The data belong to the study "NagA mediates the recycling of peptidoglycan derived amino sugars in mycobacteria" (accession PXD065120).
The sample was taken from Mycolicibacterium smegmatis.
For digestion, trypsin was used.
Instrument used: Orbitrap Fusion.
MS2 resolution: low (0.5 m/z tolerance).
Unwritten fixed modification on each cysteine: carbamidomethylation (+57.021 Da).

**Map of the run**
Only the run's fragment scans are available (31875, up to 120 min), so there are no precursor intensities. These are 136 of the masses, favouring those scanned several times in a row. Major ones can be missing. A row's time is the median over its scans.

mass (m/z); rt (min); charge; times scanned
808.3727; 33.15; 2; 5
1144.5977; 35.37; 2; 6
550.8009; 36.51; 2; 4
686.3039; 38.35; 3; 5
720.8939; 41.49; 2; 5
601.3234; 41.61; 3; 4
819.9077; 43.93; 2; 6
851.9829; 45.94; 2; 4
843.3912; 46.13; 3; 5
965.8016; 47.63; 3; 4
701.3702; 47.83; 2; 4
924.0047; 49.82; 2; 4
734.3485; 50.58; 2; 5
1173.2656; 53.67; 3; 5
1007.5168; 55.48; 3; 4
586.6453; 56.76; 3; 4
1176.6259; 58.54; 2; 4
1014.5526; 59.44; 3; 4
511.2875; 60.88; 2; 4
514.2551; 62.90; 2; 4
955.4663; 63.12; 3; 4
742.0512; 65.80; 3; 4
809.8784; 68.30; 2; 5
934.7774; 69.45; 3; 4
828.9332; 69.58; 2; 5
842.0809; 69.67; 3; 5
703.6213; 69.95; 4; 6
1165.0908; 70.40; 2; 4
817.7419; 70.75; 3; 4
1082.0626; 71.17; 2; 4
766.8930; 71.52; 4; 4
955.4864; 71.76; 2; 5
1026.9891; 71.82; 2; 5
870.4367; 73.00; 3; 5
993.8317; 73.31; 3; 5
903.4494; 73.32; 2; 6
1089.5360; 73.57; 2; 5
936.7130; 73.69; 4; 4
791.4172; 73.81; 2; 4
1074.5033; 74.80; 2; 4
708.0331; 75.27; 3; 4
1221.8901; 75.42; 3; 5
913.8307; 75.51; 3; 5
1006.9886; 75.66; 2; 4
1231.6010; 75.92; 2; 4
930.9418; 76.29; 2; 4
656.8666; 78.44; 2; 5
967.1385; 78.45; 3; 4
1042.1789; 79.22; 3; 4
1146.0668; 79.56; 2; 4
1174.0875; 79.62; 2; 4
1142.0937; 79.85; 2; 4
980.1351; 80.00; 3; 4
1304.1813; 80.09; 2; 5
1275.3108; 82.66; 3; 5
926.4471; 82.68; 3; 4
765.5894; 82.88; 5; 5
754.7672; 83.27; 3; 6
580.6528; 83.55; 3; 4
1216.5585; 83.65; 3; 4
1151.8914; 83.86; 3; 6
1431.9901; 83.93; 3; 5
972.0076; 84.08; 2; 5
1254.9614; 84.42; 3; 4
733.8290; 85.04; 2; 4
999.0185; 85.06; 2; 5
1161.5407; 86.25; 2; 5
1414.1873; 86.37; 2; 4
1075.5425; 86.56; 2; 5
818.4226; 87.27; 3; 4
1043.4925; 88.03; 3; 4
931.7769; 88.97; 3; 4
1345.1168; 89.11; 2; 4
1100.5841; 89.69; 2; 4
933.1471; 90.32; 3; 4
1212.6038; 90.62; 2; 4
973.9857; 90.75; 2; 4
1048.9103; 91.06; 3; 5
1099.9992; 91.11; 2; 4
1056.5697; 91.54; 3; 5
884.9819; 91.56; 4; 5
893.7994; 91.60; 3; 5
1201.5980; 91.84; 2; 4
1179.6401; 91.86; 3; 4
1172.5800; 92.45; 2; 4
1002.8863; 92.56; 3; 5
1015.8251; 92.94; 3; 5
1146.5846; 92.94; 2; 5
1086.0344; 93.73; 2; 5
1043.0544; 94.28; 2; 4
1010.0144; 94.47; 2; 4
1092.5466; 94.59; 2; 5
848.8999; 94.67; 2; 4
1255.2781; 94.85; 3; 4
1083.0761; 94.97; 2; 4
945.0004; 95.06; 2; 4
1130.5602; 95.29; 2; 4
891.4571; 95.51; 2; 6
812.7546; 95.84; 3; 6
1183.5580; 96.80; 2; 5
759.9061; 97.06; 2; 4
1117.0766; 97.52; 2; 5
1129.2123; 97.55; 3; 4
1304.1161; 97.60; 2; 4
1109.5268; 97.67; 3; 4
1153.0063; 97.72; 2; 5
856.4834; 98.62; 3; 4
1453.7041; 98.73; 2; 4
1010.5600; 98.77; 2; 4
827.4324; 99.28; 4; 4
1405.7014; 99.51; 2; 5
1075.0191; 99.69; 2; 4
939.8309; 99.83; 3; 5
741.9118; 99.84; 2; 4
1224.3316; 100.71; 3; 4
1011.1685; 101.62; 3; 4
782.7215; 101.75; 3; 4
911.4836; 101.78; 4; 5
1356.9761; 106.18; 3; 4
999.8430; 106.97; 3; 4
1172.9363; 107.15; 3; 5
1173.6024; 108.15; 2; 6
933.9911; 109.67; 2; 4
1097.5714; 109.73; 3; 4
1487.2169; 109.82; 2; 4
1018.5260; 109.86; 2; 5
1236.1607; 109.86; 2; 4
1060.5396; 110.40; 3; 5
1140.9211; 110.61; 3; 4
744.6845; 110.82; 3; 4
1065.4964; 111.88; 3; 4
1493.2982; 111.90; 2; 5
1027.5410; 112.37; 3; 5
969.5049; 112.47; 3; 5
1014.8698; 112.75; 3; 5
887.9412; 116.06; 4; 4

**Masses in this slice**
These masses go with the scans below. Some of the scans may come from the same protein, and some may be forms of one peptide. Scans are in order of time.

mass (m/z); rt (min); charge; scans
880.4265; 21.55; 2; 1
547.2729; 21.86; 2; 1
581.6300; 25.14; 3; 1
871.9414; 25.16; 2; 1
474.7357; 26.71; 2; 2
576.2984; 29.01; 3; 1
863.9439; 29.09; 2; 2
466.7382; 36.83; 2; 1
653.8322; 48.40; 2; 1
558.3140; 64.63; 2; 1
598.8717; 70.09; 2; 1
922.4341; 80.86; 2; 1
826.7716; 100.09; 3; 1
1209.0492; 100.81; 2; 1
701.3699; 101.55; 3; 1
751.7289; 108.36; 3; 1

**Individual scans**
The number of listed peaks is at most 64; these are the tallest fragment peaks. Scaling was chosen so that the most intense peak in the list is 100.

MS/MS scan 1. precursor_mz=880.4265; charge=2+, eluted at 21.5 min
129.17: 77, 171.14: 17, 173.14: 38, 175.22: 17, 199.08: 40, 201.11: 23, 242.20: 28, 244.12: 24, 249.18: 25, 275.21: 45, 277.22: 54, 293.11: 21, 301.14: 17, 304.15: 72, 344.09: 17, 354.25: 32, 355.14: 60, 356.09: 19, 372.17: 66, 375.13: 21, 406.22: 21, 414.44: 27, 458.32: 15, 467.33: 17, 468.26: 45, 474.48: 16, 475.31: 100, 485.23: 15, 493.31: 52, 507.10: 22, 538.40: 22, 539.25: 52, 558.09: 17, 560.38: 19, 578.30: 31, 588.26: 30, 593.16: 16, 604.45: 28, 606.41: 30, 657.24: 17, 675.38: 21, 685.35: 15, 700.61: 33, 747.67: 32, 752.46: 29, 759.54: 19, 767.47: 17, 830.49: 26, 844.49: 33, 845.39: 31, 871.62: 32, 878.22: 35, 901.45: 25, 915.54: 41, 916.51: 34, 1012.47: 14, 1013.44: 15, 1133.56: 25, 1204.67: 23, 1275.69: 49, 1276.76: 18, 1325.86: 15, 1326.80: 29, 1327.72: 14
Putative peptide: QDQLAAGTDGKDGKAPTS (confidence 0.99)
From: Histidine triad (HIT) protein (MSMEI_2858, I7G0X1)
Fragment matches: 244.12 -> b2, 304.15 -> y3, 344.09 -> a3, 354.25 -> b3-H2O, 355.14 -> b3-NH3, 356.09 -> b3-NH3 isotope, 372.17 -> b3, 375.13 -> y4, 467.33 -> b4-H2O, 468.26 -> b4-NH3, 485.23 -> b4, 538.40 -> b5-H2O, 539.25 -> b5-NH3 or y11 2+, 560.38 -> y6, 657.24 -> y7-H2O, 675.38 -> y7, 767.47 -> b8-H2O, 871.62 -> precursor-H2O 2+, 1133.56 -> y12, 1204.67 -> y13, 1275.69 -> y14, 1276.76 -> y14 isotope

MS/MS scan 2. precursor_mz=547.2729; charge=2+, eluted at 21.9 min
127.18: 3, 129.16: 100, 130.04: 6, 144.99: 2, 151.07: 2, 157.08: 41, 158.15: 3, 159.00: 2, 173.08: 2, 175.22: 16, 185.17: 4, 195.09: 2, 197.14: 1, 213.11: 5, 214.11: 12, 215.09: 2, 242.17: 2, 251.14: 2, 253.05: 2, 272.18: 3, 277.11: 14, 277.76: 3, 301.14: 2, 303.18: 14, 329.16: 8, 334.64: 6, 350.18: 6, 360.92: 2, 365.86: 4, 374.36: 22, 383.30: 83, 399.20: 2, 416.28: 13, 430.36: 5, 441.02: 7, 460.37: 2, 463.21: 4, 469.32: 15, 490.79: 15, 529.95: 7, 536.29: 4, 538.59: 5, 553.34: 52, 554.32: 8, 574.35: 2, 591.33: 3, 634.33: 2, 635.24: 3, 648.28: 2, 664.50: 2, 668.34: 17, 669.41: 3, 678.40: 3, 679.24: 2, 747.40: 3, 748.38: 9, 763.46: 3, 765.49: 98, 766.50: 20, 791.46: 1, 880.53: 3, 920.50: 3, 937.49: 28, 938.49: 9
Putative peptide: GVGDPDHLQR (confidence 0.99)
From: Histidine triad (HIT) protein (MSMEI_2858, I7G0X1)
Fragment matches: 129.16 -> a2, 157.08 -> b2, 175.22 -> y1, 214.11 -> b3, 301.14 -> a4, 303.18 -> y2, 329.16 -> b4, 374.36 -> y6-H2O 2+, 383.30 -> y6 2+, 399.20 -> y3-NH3, 416.28 -> y3, 469.32 -> y8 2+, 536.29 -> y4-NH3, 553.34 -> y4, 554.32 -> y4 isotope, 668.34 -> y5, 669.41 -> y5 isotope, 678.40 -> b7, 747.40 -> y6-H2O, 748.38 -> y6-NH3, 763.46 -> a8, 765.49 -> y6, 766.50 -> y6 isotope, 791.46 -> b8, 880.53 -> y7, 920.50 -> y8-NH3, 937.49 -> y8, 938.49 -> y8 isotope

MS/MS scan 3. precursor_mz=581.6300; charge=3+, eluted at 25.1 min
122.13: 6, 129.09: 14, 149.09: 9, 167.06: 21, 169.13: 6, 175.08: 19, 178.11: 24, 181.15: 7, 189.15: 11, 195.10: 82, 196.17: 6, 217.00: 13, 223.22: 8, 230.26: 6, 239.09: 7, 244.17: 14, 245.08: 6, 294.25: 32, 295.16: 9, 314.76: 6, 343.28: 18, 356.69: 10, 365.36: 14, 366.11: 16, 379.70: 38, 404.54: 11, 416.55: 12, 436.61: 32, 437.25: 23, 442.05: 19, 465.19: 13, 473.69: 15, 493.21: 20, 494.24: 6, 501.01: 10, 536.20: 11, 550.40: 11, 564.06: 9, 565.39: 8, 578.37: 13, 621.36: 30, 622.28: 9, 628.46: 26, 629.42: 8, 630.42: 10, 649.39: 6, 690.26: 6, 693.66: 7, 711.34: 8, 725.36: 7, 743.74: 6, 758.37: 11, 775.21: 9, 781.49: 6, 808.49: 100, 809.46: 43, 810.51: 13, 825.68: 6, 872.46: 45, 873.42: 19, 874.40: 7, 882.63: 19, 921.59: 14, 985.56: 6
Putative peptide: GHVAGAQHIPM[+15.9949]GEVPAR (confidence 0.99)
From: Rhodanese-like domain protein (MSMEG_6425, A0R650)
Fragment matches: 167.06 -> a2, 175.08 -> y1, 195.10 -> b2, 294.25 -> b3, 314.76 -> y6 2+, 343.28 -> y3, 365.36 -> b4, 379.70 -> b8 2+, 436.61 -> b9 2+ or y8 2+, 493.21 -> b6 or y9 2+, 621.36 -> b7, 622.28 -> b7 isotope, 628.46 -> y6, 629.42 -> y6 isotope, 690.26 -> y13 2+, 725.36 -> y14 2+, 758.37 -> b8, 775.21 -> y15 2+ or y7, 872.46 -> y8, 873.42 -> y8 isotope, 985.56 -> y9

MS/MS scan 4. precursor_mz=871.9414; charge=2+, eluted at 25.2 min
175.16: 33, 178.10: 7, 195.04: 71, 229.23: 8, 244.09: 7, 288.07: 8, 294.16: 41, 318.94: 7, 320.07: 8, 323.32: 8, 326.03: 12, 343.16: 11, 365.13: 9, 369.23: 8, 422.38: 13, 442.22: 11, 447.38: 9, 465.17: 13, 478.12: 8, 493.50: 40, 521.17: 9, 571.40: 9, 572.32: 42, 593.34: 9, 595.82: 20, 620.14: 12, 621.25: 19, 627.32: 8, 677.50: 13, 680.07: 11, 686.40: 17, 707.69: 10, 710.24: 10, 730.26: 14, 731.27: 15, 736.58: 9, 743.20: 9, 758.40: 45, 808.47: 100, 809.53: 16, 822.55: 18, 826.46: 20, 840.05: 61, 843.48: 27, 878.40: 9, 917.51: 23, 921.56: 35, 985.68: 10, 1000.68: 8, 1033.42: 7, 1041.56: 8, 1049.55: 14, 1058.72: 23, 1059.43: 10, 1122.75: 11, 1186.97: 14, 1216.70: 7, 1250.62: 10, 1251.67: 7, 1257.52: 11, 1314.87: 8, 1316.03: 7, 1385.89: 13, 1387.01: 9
The same neutral mass as scan 3, at another charge and at about the same time. Recurring here: scan 3's b2, b3, b4, b7, b8, y1, y3 and y9.
Putative peptide: GHVAGAQHIPM[+15.9949]GEVPAR (confidence 0.99)
From: Rhodanese-like domain protein (MSMEG_6425, A0R650)
Fragment matches: 175.16 -> y1, 178.10 -> b2-NH3, 195.04 -> b2, 229.23 -> y2-NH3, 294.16 -> b3, 343.16 -> y3, 365.13 -> b4, 422.38 -> b5, 442.22 -> y4, 465.17 -> a6, 493.50 -> y9 2+ or b6, 571.40 -> y5, 593.34 -> a7, 621.25 -> b7, 758.40 -> b8, 843.48 -> y16 2+ or a9, 985.68 -> y9, 1122.75 -> y10, 1250.62 -> y11, 1251.67 -> y11 isotope

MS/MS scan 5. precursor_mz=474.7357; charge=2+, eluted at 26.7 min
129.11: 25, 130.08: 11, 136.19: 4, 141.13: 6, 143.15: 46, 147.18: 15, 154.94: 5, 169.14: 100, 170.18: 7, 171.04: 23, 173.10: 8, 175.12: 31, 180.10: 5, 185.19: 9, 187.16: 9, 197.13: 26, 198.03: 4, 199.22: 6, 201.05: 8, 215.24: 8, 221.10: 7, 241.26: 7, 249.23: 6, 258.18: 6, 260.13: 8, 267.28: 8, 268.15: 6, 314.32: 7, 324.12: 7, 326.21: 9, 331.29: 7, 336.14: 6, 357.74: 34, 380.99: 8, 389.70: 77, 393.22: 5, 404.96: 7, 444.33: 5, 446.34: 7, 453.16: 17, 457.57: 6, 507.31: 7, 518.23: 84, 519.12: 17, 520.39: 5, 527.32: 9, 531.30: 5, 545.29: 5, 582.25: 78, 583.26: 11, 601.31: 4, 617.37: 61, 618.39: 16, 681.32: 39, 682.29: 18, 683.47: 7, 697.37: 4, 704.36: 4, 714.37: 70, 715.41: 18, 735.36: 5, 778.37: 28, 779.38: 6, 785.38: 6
Putative peptide: VAPVEM[+15.9949]MR (confidence 0.50); VAPVEMM[+15.9949]R (confidence 0.45)
From: Glutamate-1-semialdehyde 2,1-aminomutase (hemL, A0QR33)
Fragment matches for the leading candidate: 143.15 -> a2, 171.04 -> b2, 175.12 -> y1, 389.70 -> y6 2+, 453.16 -> y3, 582.25 -> y4, 583.26 -> y4 isotope, 681.32 -> y5, 682.29 -> y5 isotope, 778.37 -> y6, 779.38 -> y6 isotope

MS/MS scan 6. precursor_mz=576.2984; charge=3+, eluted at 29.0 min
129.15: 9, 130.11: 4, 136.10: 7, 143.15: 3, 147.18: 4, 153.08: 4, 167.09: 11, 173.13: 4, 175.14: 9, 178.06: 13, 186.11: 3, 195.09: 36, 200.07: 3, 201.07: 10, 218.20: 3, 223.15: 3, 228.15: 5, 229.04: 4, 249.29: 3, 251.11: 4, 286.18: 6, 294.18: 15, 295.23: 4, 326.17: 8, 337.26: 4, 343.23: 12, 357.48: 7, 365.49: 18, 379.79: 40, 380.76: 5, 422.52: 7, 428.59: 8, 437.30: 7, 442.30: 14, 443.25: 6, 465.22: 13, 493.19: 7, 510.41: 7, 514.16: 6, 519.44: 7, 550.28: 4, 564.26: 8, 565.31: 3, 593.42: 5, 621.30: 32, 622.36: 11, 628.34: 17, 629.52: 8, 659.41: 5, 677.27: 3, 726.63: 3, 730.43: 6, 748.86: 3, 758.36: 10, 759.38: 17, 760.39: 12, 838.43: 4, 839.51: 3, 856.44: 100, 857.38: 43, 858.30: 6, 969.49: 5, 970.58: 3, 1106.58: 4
Relative to scan 3, this peptide measures about 15.99 Da lighter. The peaks in common include scan 3's b2, b3, b7, b8, b8 2+, y1, y3 and y6. Moved by the same mass: scan 3's y8 to 856.44, y9 to 969.49.
Putative peptide: GHVAGAQHIPMGEVPAR (confidence 0.99)
From: Rhodanese-like domain protein (MSMEG_6425, A0R650)
Fragment matches: 167.09 -> a2, 175.14 -> y1, 178.06 -> b2-NH3, 195.09 -> b2, 228.15 -> y2-H2O, 286.18 -> y5 2+, 294.18 -> b3, 326.17 -> y3-NH3, 343.23 -> y3, 379.79 -> b8 2+, 428.59 -> y8 2+, 442.30 -> y4, 443.25 -> y4 isotope, 465.22 -> a6, 493.19 -> b6, 550.28 -> b11 2+, 621.30 -> b7, 622.36 -> b7 isotope, 628.34 -> y6, 629.52 -> y6 isotope, 758.36 -> b8, 759.38 -> y7, 838.43 -> y8-H2O, 856.44 -> y8, 857.38 -> y8 isotope, 969.49 -> y9, 970.58 -> y9 isotope, 1106.58 -> y10

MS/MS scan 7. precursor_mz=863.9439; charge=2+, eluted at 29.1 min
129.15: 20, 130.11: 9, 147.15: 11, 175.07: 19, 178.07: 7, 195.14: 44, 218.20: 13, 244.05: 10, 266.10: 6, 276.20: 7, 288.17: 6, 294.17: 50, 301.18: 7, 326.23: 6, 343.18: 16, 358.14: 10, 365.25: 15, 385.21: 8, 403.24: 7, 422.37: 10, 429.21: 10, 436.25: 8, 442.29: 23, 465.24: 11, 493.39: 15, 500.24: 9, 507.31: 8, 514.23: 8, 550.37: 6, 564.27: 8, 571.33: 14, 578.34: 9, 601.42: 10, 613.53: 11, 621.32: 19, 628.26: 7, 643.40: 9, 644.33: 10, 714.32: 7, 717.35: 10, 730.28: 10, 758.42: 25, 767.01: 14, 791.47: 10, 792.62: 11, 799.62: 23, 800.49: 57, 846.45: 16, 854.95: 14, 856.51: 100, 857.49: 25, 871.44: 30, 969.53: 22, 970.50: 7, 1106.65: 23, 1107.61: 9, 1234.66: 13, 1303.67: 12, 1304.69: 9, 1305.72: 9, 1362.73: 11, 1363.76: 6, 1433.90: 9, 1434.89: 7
The same neutral mass as scan 6, at another charge and at about the same time. The peaks in common include scan 6's b11 2+, y1, y3, y4, y6, y8, y9 and y10.
Putative peptide: GHVAGAQHIPMGEVPAR (confidence 0.99)
From: Rhodanese-like domain protein (MSMEG_6425, A0R650)
Fragment matches: 175.07 -> y1, 178.07 -> b2-NH3, 195.14 -> b2, 266.10 -> a3, 276.20 -> b3-H2O, 294.17 -> b3, 326.23 -> y3-NH3, 343.18 -> y3, 365.25 -> b4, 422.37 -> b5, 429.21 -> y8 2+, 436.25 -> b9 2+, 442.29 -> y4, 465.24 -> a6, 493.39 -> b6, 550.37 -> b11 2+, 571.33 -> y5, 621.32 -> b7, 628.26 -> y6, 643.40 -> b13 2+, 717.35 -> y14 2+, 758.42 -> b8, 767.01 -> y15 2+, 854.95 -> precursor-H2O 2+, 856.51 -> y8, 857.49 -> y8 isotope, 871.44 -> b9, 969.53 -> y9, 970.50 -> y9 isotope, 1106.65 -> y10, 1107.61 -> y10 isotope, 1234.66 -> y11, 1305.72 -> y12, 1362.73 -> y13, 1363.76 -> y13 isotope, 1433.90 -> y14, 1434.89 -> y14 isotope

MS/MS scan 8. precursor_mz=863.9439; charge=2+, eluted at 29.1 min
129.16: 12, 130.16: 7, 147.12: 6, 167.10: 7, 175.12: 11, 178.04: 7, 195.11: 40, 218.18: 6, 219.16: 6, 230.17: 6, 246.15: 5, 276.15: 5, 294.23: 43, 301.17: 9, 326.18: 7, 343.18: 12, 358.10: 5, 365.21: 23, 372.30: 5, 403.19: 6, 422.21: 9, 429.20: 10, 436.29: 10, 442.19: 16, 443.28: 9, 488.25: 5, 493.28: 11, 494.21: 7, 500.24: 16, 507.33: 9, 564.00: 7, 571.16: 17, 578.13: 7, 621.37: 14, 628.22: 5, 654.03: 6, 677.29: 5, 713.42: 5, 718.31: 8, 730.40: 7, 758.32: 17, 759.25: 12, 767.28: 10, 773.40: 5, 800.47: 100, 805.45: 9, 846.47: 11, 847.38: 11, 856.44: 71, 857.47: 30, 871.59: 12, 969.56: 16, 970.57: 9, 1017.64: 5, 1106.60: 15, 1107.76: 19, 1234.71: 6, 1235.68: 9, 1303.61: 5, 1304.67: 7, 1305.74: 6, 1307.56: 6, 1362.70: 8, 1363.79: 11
Same precursor as scan 7 and at about the same time. Shared peaks include scan 7's y4, y6, y8, y8 2+, y9, y10, y11 and y13.
Putative peptide: GHVAGAQHIPMGEVPAR (confidence 0.99)
From: Rhodanese-like domain protein (MSMEG_6425, A0R650)
Fragment matches: 167.10 -> a2, 175.12 -> y1, 178.04 -> b2-NH3, 195.11 -> b2, 246.15 -> y2, 276.15 -> b3-H2O, 294.23 -> b3, 326.18 -> y3-NH3, 343.18 -> y3, 365.21 -> b4, 422.21 -> b5, 429.20 -> y8 2+, 436.29 -> b9 2+, 442.19 -> y4, 493.28 -> b6, 621.37 -> b7, 628.22 -> y6, 730.40 -> a8, 758.32 -> b8, 856.44 -> y8, 857.47 -> y8 isotope, 871.59 -> b9, 969.56 -> y9, 970.57 -> y9 isotope, 1106.60 -> y10, 1234.71 -> y11, 1362.70 -> y13

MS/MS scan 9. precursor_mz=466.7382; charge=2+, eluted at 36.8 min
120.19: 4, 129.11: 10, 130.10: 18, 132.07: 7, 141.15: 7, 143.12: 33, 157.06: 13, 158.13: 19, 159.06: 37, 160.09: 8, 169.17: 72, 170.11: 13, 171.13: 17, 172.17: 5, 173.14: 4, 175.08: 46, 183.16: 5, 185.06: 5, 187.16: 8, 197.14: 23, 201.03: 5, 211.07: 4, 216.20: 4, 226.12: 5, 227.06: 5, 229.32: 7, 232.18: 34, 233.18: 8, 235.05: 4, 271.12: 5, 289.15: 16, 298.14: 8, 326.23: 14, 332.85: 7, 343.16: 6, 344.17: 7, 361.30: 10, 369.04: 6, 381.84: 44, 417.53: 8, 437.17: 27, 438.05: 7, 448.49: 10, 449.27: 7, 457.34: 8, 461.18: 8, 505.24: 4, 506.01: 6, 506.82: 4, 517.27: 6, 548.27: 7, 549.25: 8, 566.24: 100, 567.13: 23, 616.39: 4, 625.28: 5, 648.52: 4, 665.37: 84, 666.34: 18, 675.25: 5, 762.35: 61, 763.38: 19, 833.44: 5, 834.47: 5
Putative peptide: VAPVEMMR (confidence 0.99)
From: Glutamate-1-semialdehyde 2,1-aminomutase (hemL, A0QR33)
Fragment matches: 143.12 -> a2, 157.06 -> y1-H2O, 158.13 -> y1-NH3, 171.13 -> b2, 175.08 -> y1, 289.15 -> y2-NH3, 381.84 -> y6 2+, 437.17 -> y3, 438.05 -> y3 isotope, 548.27 -> y4-H2O, 549.25 -> y4-NH3, 566.24 -> y4, 567.13 -> y4 isotope, 665.37 -> y5, 666.34 -> y5 isotope, 762.35 -> y6, 763.38 -> y6 isotope, 833.44 -> y7

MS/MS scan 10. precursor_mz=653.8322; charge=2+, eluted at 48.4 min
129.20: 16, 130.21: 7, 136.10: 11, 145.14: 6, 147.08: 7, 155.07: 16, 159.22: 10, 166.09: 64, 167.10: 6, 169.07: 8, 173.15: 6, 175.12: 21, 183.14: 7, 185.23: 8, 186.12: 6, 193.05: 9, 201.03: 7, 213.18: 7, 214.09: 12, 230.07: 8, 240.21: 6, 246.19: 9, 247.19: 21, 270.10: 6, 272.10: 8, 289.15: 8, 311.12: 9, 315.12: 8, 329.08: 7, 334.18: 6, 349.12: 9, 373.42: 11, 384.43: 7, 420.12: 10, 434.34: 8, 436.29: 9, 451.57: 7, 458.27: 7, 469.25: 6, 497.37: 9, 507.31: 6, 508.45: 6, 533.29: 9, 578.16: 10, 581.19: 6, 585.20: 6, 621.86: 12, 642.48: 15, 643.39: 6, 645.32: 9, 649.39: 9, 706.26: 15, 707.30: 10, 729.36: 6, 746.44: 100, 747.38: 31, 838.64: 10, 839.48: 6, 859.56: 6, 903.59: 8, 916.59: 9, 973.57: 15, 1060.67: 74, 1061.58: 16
Putative peptide: VM[+15.9949]SGGLPAAAFGGR (confidence 0.99)
From: Glutamate-1-semialdehyde 2,1-aminomutase (hemL, A0QR33)
Fragment matches: 175.12 -> y1, 214.09 -> y2-H2O, 247.19 -> b2, 272.10 -> y3-NH3, 289.15 -> y3, 334.18 -> b3, 436.29 -> y4, 507.31 -> y5, 533.29 -> a6, 649.39 -> y7, 729.36 -> b8, 746.44 -> y8, 747.38 -> y8 isotope, 859.56 -> y9, 916.59 -> y10, 973.57 -> y11, 1060.67 -> y12, 1061.58 -> y12 isotope

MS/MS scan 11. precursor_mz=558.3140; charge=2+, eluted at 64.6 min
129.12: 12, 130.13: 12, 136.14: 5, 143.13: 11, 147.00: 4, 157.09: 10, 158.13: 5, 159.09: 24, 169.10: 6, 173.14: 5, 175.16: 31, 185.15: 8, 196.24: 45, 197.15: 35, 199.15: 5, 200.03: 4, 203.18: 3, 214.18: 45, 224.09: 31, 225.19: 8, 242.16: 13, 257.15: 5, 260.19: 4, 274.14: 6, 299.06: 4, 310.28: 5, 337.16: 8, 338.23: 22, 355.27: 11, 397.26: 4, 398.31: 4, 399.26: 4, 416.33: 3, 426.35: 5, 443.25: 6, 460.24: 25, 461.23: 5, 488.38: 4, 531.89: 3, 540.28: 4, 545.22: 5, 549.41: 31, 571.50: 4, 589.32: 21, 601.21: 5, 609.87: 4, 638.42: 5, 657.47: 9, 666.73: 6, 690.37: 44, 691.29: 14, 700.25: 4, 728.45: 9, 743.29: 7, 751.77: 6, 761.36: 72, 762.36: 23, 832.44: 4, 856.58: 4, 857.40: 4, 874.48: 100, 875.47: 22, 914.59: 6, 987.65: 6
Putative peptide: QLLATEWVR (confidence 0.99)
From: Histidine triad (HIT) protein (MSMEI_2858, I7G0X1)
Fragment matches: 157.09 -> y1-H2O, 159.09 -> imm W, 175.16 -> y1, 214.18 -> a2, 224.09 -> b2-H2O, 242.16 -> b2, 257.15 -> y2-NH3, 274.14 -> y2, 337.16 -> b3-H2O, 338.23 -> b3-NH3, 355.27 -> b3, 426.35 -> b4, 443.25 -> y3-NH3, 460.24 -> y3, 461.23 -> y3 isotope, 549.41 -> precursor-H2O 2+, 589.32 -> y4, 638.42 -> b6-H2O, 690.37 -> y5, 691.29 -> y5 isotope, 761.36 -> y6, 762.36 -> y6 isotope, 874.48 -> y7, 875.47 -> y7 isotope, 987.65 -> y8

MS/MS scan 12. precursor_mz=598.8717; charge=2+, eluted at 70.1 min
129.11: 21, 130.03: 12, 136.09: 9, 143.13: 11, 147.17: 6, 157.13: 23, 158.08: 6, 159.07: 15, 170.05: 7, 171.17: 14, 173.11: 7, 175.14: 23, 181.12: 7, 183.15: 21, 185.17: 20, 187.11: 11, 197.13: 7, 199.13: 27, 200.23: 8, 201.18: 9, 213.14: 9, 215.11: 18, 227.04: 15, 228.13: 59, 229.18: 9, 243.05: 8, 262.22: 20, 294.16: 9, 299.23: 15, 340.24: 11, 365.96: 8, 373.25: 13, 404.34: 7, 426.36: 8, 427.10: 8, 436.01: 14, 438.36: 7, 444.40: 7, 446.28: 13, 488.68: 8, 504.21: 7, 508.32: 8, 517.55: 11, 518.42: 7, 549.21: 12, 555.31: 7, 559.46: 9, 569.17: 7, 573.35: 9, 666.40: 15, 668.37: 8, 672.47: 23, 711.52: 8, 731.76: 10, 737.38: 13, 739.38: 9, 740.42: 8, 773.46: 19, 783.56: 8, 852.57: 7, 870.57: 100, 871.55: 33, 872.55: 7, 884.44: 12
Putative peptide: AGVVPTLITVAR (confidence 0.99)
From: Cobalamin biosynthesis protein CobG (cobG, I7GCC3)
Fragment matches: 129.11 -> b2, 157.13 -> y1-H2O, 175.14 -> y1, 228.13 -> b3, 299.23 -> a4, 436.01 -> y8 2+, 446.28 -> y4, 559.46 -> y5, 672.47 -> y6, 773.46 -> y7, 870.57 -> y8, 871.55 -> y8 isotope

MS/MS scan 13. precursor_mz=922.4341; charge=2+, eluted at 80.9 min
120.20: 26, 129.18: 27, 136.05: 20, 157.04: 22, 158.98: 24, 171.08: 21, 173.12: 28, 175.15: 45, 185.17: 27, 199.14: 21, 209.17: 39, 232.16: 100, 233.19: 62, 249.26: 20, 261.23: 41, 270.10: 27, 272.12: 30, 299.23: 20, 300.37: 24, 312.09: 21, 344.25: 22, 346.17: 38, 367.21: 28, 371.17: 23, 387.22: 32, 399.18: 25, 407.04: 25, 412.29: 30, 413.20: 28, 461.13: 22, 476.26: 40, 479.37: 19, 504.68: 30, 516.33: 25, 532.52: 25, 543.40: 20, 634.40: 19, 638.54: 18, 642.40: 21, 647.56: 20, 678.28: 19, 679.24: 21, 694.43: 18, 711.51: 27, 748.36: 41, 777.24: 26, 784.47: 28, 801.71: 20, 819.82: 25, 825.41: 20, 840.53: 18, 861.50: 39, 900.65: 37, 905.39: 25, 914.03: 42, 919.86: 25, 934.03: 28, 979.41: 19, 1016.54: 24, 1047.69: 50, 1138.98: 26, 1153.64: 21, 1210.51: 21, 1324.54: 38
Putative peptide: FITSAGGYWLTDADGNR (confidence 0.99)
From: Glutamate-1-semialdehyde 2,1-aminomutase (hemL, A0QR33)
Fragment matches: 136.05 -> imm Y, 157.04 -> y1-H2O, 158.98 -> imm W, 175.15 -> y1, 261.23 -> b2, 272.12 -> y2-NH3, 344.25 -> b3-H2O, 346.17 -> y3, 461.13 -> y4, 634.40 -> b7, 748.36 -> y7, 861.50 -> y8, 1047.69 -> y9, 1210.51 -> y10, 1324.54 -> y12

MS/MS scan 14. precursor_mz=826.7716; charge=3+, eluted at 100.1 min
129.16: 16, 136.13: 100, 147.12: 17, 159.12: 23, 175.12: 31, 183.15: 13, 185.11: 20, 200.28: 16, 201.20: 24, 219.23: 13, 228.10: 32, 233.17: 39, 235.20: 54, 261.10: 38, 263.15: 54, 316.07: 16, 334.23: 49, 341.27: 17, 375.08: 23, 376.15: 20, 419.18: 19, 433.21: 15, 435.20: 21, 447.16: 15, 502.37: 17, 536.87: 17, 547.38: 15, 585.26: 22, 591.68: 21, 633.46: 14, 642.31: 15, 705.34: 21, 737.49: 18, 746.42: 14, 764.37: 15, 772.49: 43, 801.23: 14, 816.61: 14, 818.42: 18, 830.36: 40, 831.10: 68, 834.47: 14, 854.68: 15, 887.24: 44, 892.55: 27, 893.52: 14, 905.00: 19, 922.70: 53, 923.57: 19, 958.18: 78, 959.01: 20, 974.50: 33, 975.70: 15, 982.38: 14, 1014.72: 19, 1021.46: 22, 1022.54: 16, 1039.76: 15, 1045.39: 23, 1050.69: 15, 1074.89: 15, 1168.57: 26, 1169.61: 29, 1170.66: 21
Putative peptide: VYAVLNLYPYNPGHLMVVPYR (confidence 0.99)
From: Histidine triad (HIT) protein (MSMEI_2858, I7G0X1)
Fragment matches: 136.13 -> imm Y, 175.12 -> y1, 235.20 -> a2, 263.15 -> b2, 316.07 -> b3-H2O, 334.23 -> b3, 433.21 -> b4, 435.20 -> y3, 585.26 -> y10 2+, 633.46 -> y5, 642.31 -> b6-H2O or y11 2+, 746.42 -> y6-H2O, 764.37 -> y6, 1168.57 -> y10

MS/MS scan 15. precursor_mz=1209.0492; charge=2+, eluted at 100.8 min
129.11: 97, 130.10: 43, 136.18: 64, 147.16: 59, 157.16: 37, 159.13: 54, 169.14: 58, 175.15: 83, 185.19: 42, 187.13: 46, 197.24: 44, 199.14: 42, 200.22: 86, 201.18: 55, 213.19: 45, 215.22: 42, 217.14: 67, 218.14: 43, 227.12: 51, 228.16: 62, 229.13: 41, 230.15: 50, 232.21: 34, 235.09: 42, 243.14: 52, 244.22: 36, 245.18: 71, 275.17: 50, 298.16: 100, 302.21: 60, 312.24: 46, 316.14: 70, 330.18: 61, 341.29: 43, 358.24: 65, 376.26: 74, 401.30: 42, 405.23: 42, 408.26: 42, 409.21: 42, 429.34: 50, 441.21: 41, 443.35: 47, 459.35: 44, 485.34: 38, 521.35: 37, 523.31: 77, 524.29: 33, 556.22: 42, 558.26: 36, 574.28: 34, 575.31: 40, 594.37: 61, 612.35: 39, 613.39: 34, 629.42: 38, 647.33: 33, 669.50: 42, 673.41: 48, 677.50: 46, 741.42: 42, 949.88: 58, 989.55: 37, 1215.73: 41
Putative peptide: VSELEDLTEDESSELM[+15.9949]AFTQK (confidence 0.99)
From: Histidine triad (HIT) protein (MSMEI_2858, I7G0X1)
Fragment matches: 129.11 -> y1-H2O, 147.16 -> y1, 159.13 -> a2, 169.14 -> b2-H2O, 187.13 -> b2, 275.17 -> y2, 298.16 -> b3-H2O, 316.14 -> b3, 376.26 -> y3, 429.34 -> b4, 523.31 -> y4, 524.29 -> y4 isotope, 558.26 -> b5, 594.37 -> y5, 673.41 -> b6, 741.42 -> y6

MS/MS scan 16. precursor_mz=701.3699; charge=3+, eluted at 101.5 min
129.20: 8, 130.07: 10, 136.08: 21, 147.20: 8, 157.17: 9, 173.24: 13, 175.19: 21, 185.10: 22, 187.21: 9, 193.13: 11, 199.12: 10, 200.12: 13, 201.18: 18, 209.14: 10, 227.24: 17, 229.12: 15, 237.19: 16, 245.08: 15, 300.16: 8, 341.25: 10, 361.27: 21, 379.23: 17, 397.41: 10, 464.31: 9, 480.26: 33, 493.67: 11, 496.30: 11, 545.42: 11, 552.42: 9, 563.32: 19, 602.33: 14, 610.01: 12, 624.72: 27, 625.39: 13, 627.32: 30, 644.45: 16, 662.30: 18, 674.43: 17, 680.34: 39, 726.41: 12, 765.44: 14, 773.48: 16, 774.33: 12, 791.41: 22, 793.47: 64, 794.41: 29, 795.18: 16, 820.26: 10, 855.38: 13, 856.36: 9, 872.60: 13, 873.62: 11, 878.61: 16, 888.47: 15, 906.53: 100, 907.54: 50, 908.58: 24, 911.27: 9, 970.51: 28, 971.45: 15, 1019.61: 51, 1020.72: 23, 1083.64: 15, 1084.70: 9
Putative peptide: ITAEHGALLILDEVM[+15.9949]TGFR (confidence 0.98)
From: Glutamate-1-semialdehyde 2,1-aminomutase (hemL, A0QR33)
Fragment matches: 157.17 -> y1-H2O, 175.19 -> y1, 187.21 -> a2, 361.27 -> y3-H2O, 379.23 -> y3, 397.41 -> b8 2+, 480.26 -> y4, 552.42 -> b5, 627.32 -> y5, 662.30 -> b7-H2O, 680.34 -> b7, 726.41 -> y6, 765.44 -> a8, 793.47 -> b8, 794.41 -> b8 isotope, 855.38 -> y7, 856.36 -> y7 isotope, 888.47 -> b9-H2O, 906.53 -> b9, 907.54 -> b9 isotope, 970.51 -> y8, 971.45 -> y8 isotope, 1019.61 -> b10, 1020.72 -> b10 isotope, 1083.64 -> y9, 1084.70 -> y9 isotope

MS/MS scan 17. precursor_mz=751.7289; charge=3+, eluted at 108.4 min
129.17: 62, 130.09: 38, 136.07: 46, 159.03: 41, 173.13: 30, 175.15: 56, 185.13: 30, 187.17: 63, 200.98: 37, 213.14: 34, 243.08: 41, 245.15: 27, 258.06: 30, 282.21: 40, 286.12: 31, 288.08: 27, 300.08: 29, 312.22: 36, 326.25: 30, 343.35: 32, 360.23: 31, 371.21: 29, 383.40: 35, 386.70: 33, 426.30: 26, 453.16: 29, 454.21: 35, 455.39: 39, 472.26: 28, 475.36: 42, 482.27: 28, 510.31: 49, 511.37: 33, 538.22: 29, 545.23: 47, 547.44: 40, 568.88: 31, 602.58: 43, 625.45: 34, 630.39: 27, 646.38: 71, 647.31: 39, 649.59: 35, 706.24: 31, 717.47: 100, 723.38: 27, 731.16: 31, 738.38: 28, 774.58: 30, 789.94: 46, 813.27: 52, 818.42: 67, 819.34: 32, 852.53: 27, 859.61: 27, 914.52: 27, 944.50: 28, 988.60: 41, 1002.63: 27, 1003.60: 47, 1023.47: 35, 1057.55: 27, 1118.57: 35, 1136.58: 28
Putative peptide: VGELDDLAPLLEGLTATGAGGQR (confidence 0.99)
From: Cobalamin biosynthesis protein CobG (cobG, I7GCC3)
Fragment matches: 129.17 -> a2, 175.15 -> y1, 258.06 -> a3, 286.12 -> b3, 360.23 -> y3, 371.21 -> a4, 545.23 -> y6, 568.88 -> b11 2+, 646.38 -> y7, 647.31 -> y7 isotope, 717.47 -> y8, 813.27 -> y17 2+ or b8, 818.42 -> y9, 819.34 -> y9 isotope, 914.52 -> y10-NH3, 988.60 -> y11, 1023.47 -> b10, 1136.58 -> b11

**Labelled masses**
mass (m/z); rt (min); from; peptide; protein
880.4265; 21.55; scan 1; QDQLAAGTDGKDGKAPTS; Histidine triad (HIT) protein (I7G0X1)
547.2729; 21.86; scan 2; GVGDPDHLQR; Histidine triad (HIT) protein (I7G0X1)
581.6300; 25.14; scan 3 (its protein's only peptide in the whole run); GHVAGAQHIPM[+15.9949]GEVPAR; Rhodanese-like domain protein (A0R650) (rests on one peptide)
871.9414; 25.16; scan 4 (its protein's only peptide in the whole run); GHVAGAQHIPM[+15.9949]GEVPAR; Rhodanese-like domain protein (A0R650) (rests on one peptide)
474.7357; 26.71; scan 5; VAPVEM[+15.9949]MR (site uncertain); hemL
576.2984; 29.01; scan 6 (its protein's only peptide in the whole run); GHVAGAQHIPMGEVPAR; Rhodanese-like domain protein (A0R650) (rests on one peptide)
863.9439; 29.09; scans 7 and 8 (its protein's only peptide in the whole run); GHVAGAQHIPMGEVPAR; Rhodanese-like domain protein (A0R650) (rests on one peptide)
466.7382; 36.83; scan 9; VAPVEMMR; hemL
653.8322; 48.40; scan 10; VM[+15.9949]SGGLPAAAFGGR; hemL
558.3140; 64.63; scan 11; QLLATEWVR; Histidine triad (HIT) protein (I7G0X1)
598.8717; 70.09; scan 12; AGVVPTLITVAR; cobG
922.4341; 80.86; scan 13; FITSAGGYWLTDADGNR; hemL
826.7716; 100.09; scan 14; VYAVLNLYPYNPGHLMVVPYR; Histidine triad (HIT) protein (I7G0X1)
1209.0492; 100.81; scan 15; VSELEDLTEDESSELM[+15.9949]AFTQK; Histidine triad (HIT) protein (I7G0X1)
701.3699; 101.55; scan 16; ITAEHGALLILDEVM[+15.9949]TGFR; hemL
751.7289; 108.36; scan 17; VGELDDLAPLLEGLTATGAGGQR; cobG

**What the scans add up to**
- Scans 1, 2, 11, 14 and 15: 5 peptides of Histidine triad (HIT) protein (MSMEI_2858, I7G0X1). These scans cover residues 13-22, 72-92, 94-114 and 179-205 of its 205 residues.
- Scans 5, 9, 10, 13 and 16: 4 peptides of Glutamate-1-semialdehyde 2,1-aminomutase (hemL, A0QR33). These scans cover residues 53-69, 121-128, 244-262 and 284-297 of its 451 residues.
- Scans 12 and 17: 2 peptides of Cobalamin biosynthesis protein CobG (cobG, I7GCC3). These scans cover residues 177-188 and 200-222 of its 372 residues.